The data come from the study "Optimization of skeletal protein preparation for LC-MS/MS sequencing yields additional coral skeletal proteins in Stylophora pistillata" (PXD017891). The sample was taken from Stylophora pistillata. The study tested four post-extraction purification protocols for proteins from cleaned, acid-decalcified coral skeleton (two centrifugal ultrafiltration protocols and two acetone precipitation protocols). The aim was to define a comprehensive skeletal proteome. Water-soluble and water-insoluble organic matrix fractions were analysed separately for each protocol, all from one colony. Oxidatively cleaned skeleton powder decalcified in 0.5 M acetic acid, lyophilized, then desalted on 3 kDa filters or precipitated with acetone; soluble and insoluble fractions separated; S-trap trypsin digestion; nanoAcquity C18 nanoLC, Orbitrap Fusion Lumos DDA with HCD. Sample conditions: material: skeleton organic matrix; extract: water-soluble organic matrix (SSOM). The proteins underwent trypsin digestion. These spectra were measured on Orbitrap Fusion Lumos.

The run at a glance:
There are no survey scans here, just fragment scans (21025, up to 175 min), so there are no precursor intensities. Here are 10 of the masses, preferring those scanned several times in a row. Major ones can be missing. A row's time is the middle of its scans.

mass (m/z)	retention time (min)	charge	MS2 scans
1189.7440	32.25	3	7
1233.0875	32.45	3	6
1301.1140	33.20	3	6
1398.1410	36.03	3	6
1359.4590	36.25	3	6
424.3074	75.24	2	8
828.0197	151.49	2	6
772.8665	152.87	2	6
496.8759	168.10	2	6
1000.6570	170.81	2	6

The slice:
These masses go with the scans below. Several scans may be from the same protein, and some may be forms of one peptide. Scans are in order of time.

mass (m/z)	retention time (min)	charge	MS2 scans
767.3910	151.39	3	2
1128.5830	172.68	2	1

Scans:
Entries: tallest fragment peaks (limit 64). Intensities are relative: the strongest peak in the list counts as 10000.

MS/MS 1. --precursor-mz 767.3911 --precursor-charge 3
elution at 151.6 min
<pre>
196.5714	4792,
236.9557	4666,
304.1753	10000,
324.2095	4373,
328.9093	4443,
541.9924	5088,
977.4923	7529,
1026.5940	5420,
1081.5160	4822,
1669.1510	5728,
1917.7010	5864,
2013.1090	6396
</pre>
ID: no reliable match

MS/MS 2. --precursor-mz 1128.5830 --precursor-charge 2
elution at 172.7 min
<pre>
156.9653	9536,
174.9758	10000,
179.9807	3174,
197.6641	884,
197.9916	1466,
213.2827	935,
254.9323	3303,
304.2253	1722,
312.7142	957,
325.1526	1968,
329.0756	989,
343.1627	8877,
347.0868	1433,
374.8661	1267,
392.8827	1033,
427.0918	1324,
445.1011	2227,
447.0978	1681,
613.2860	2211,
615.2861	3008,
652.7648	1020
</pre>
ID: GPP(ox)GPSGAP(ox)GVP(ox)GVPGPRGQKGER
Estimated probability: 10%
Competing matches: GPP(ox)GPSGAP(ox)GVPGVP(ox)GPRGQKGER, 10%; GPP(ox)GPSGAPGVP(ox)GVP(ox)GPRGQKGER, 10%
Localization is not certain.
Peak labels, taking the likeliest candidate: 325.1526 = b4

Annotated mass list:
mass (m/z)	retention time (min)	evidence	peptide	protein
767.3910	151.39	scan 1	not assigned	-
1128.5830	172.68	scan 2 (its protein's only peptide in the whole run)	GPP(ox)GPSGAP(ox)GVP(ox)GVPGPRGQKGER (only a guess)	Col1a2, if the peptide is right (rests on one peptide)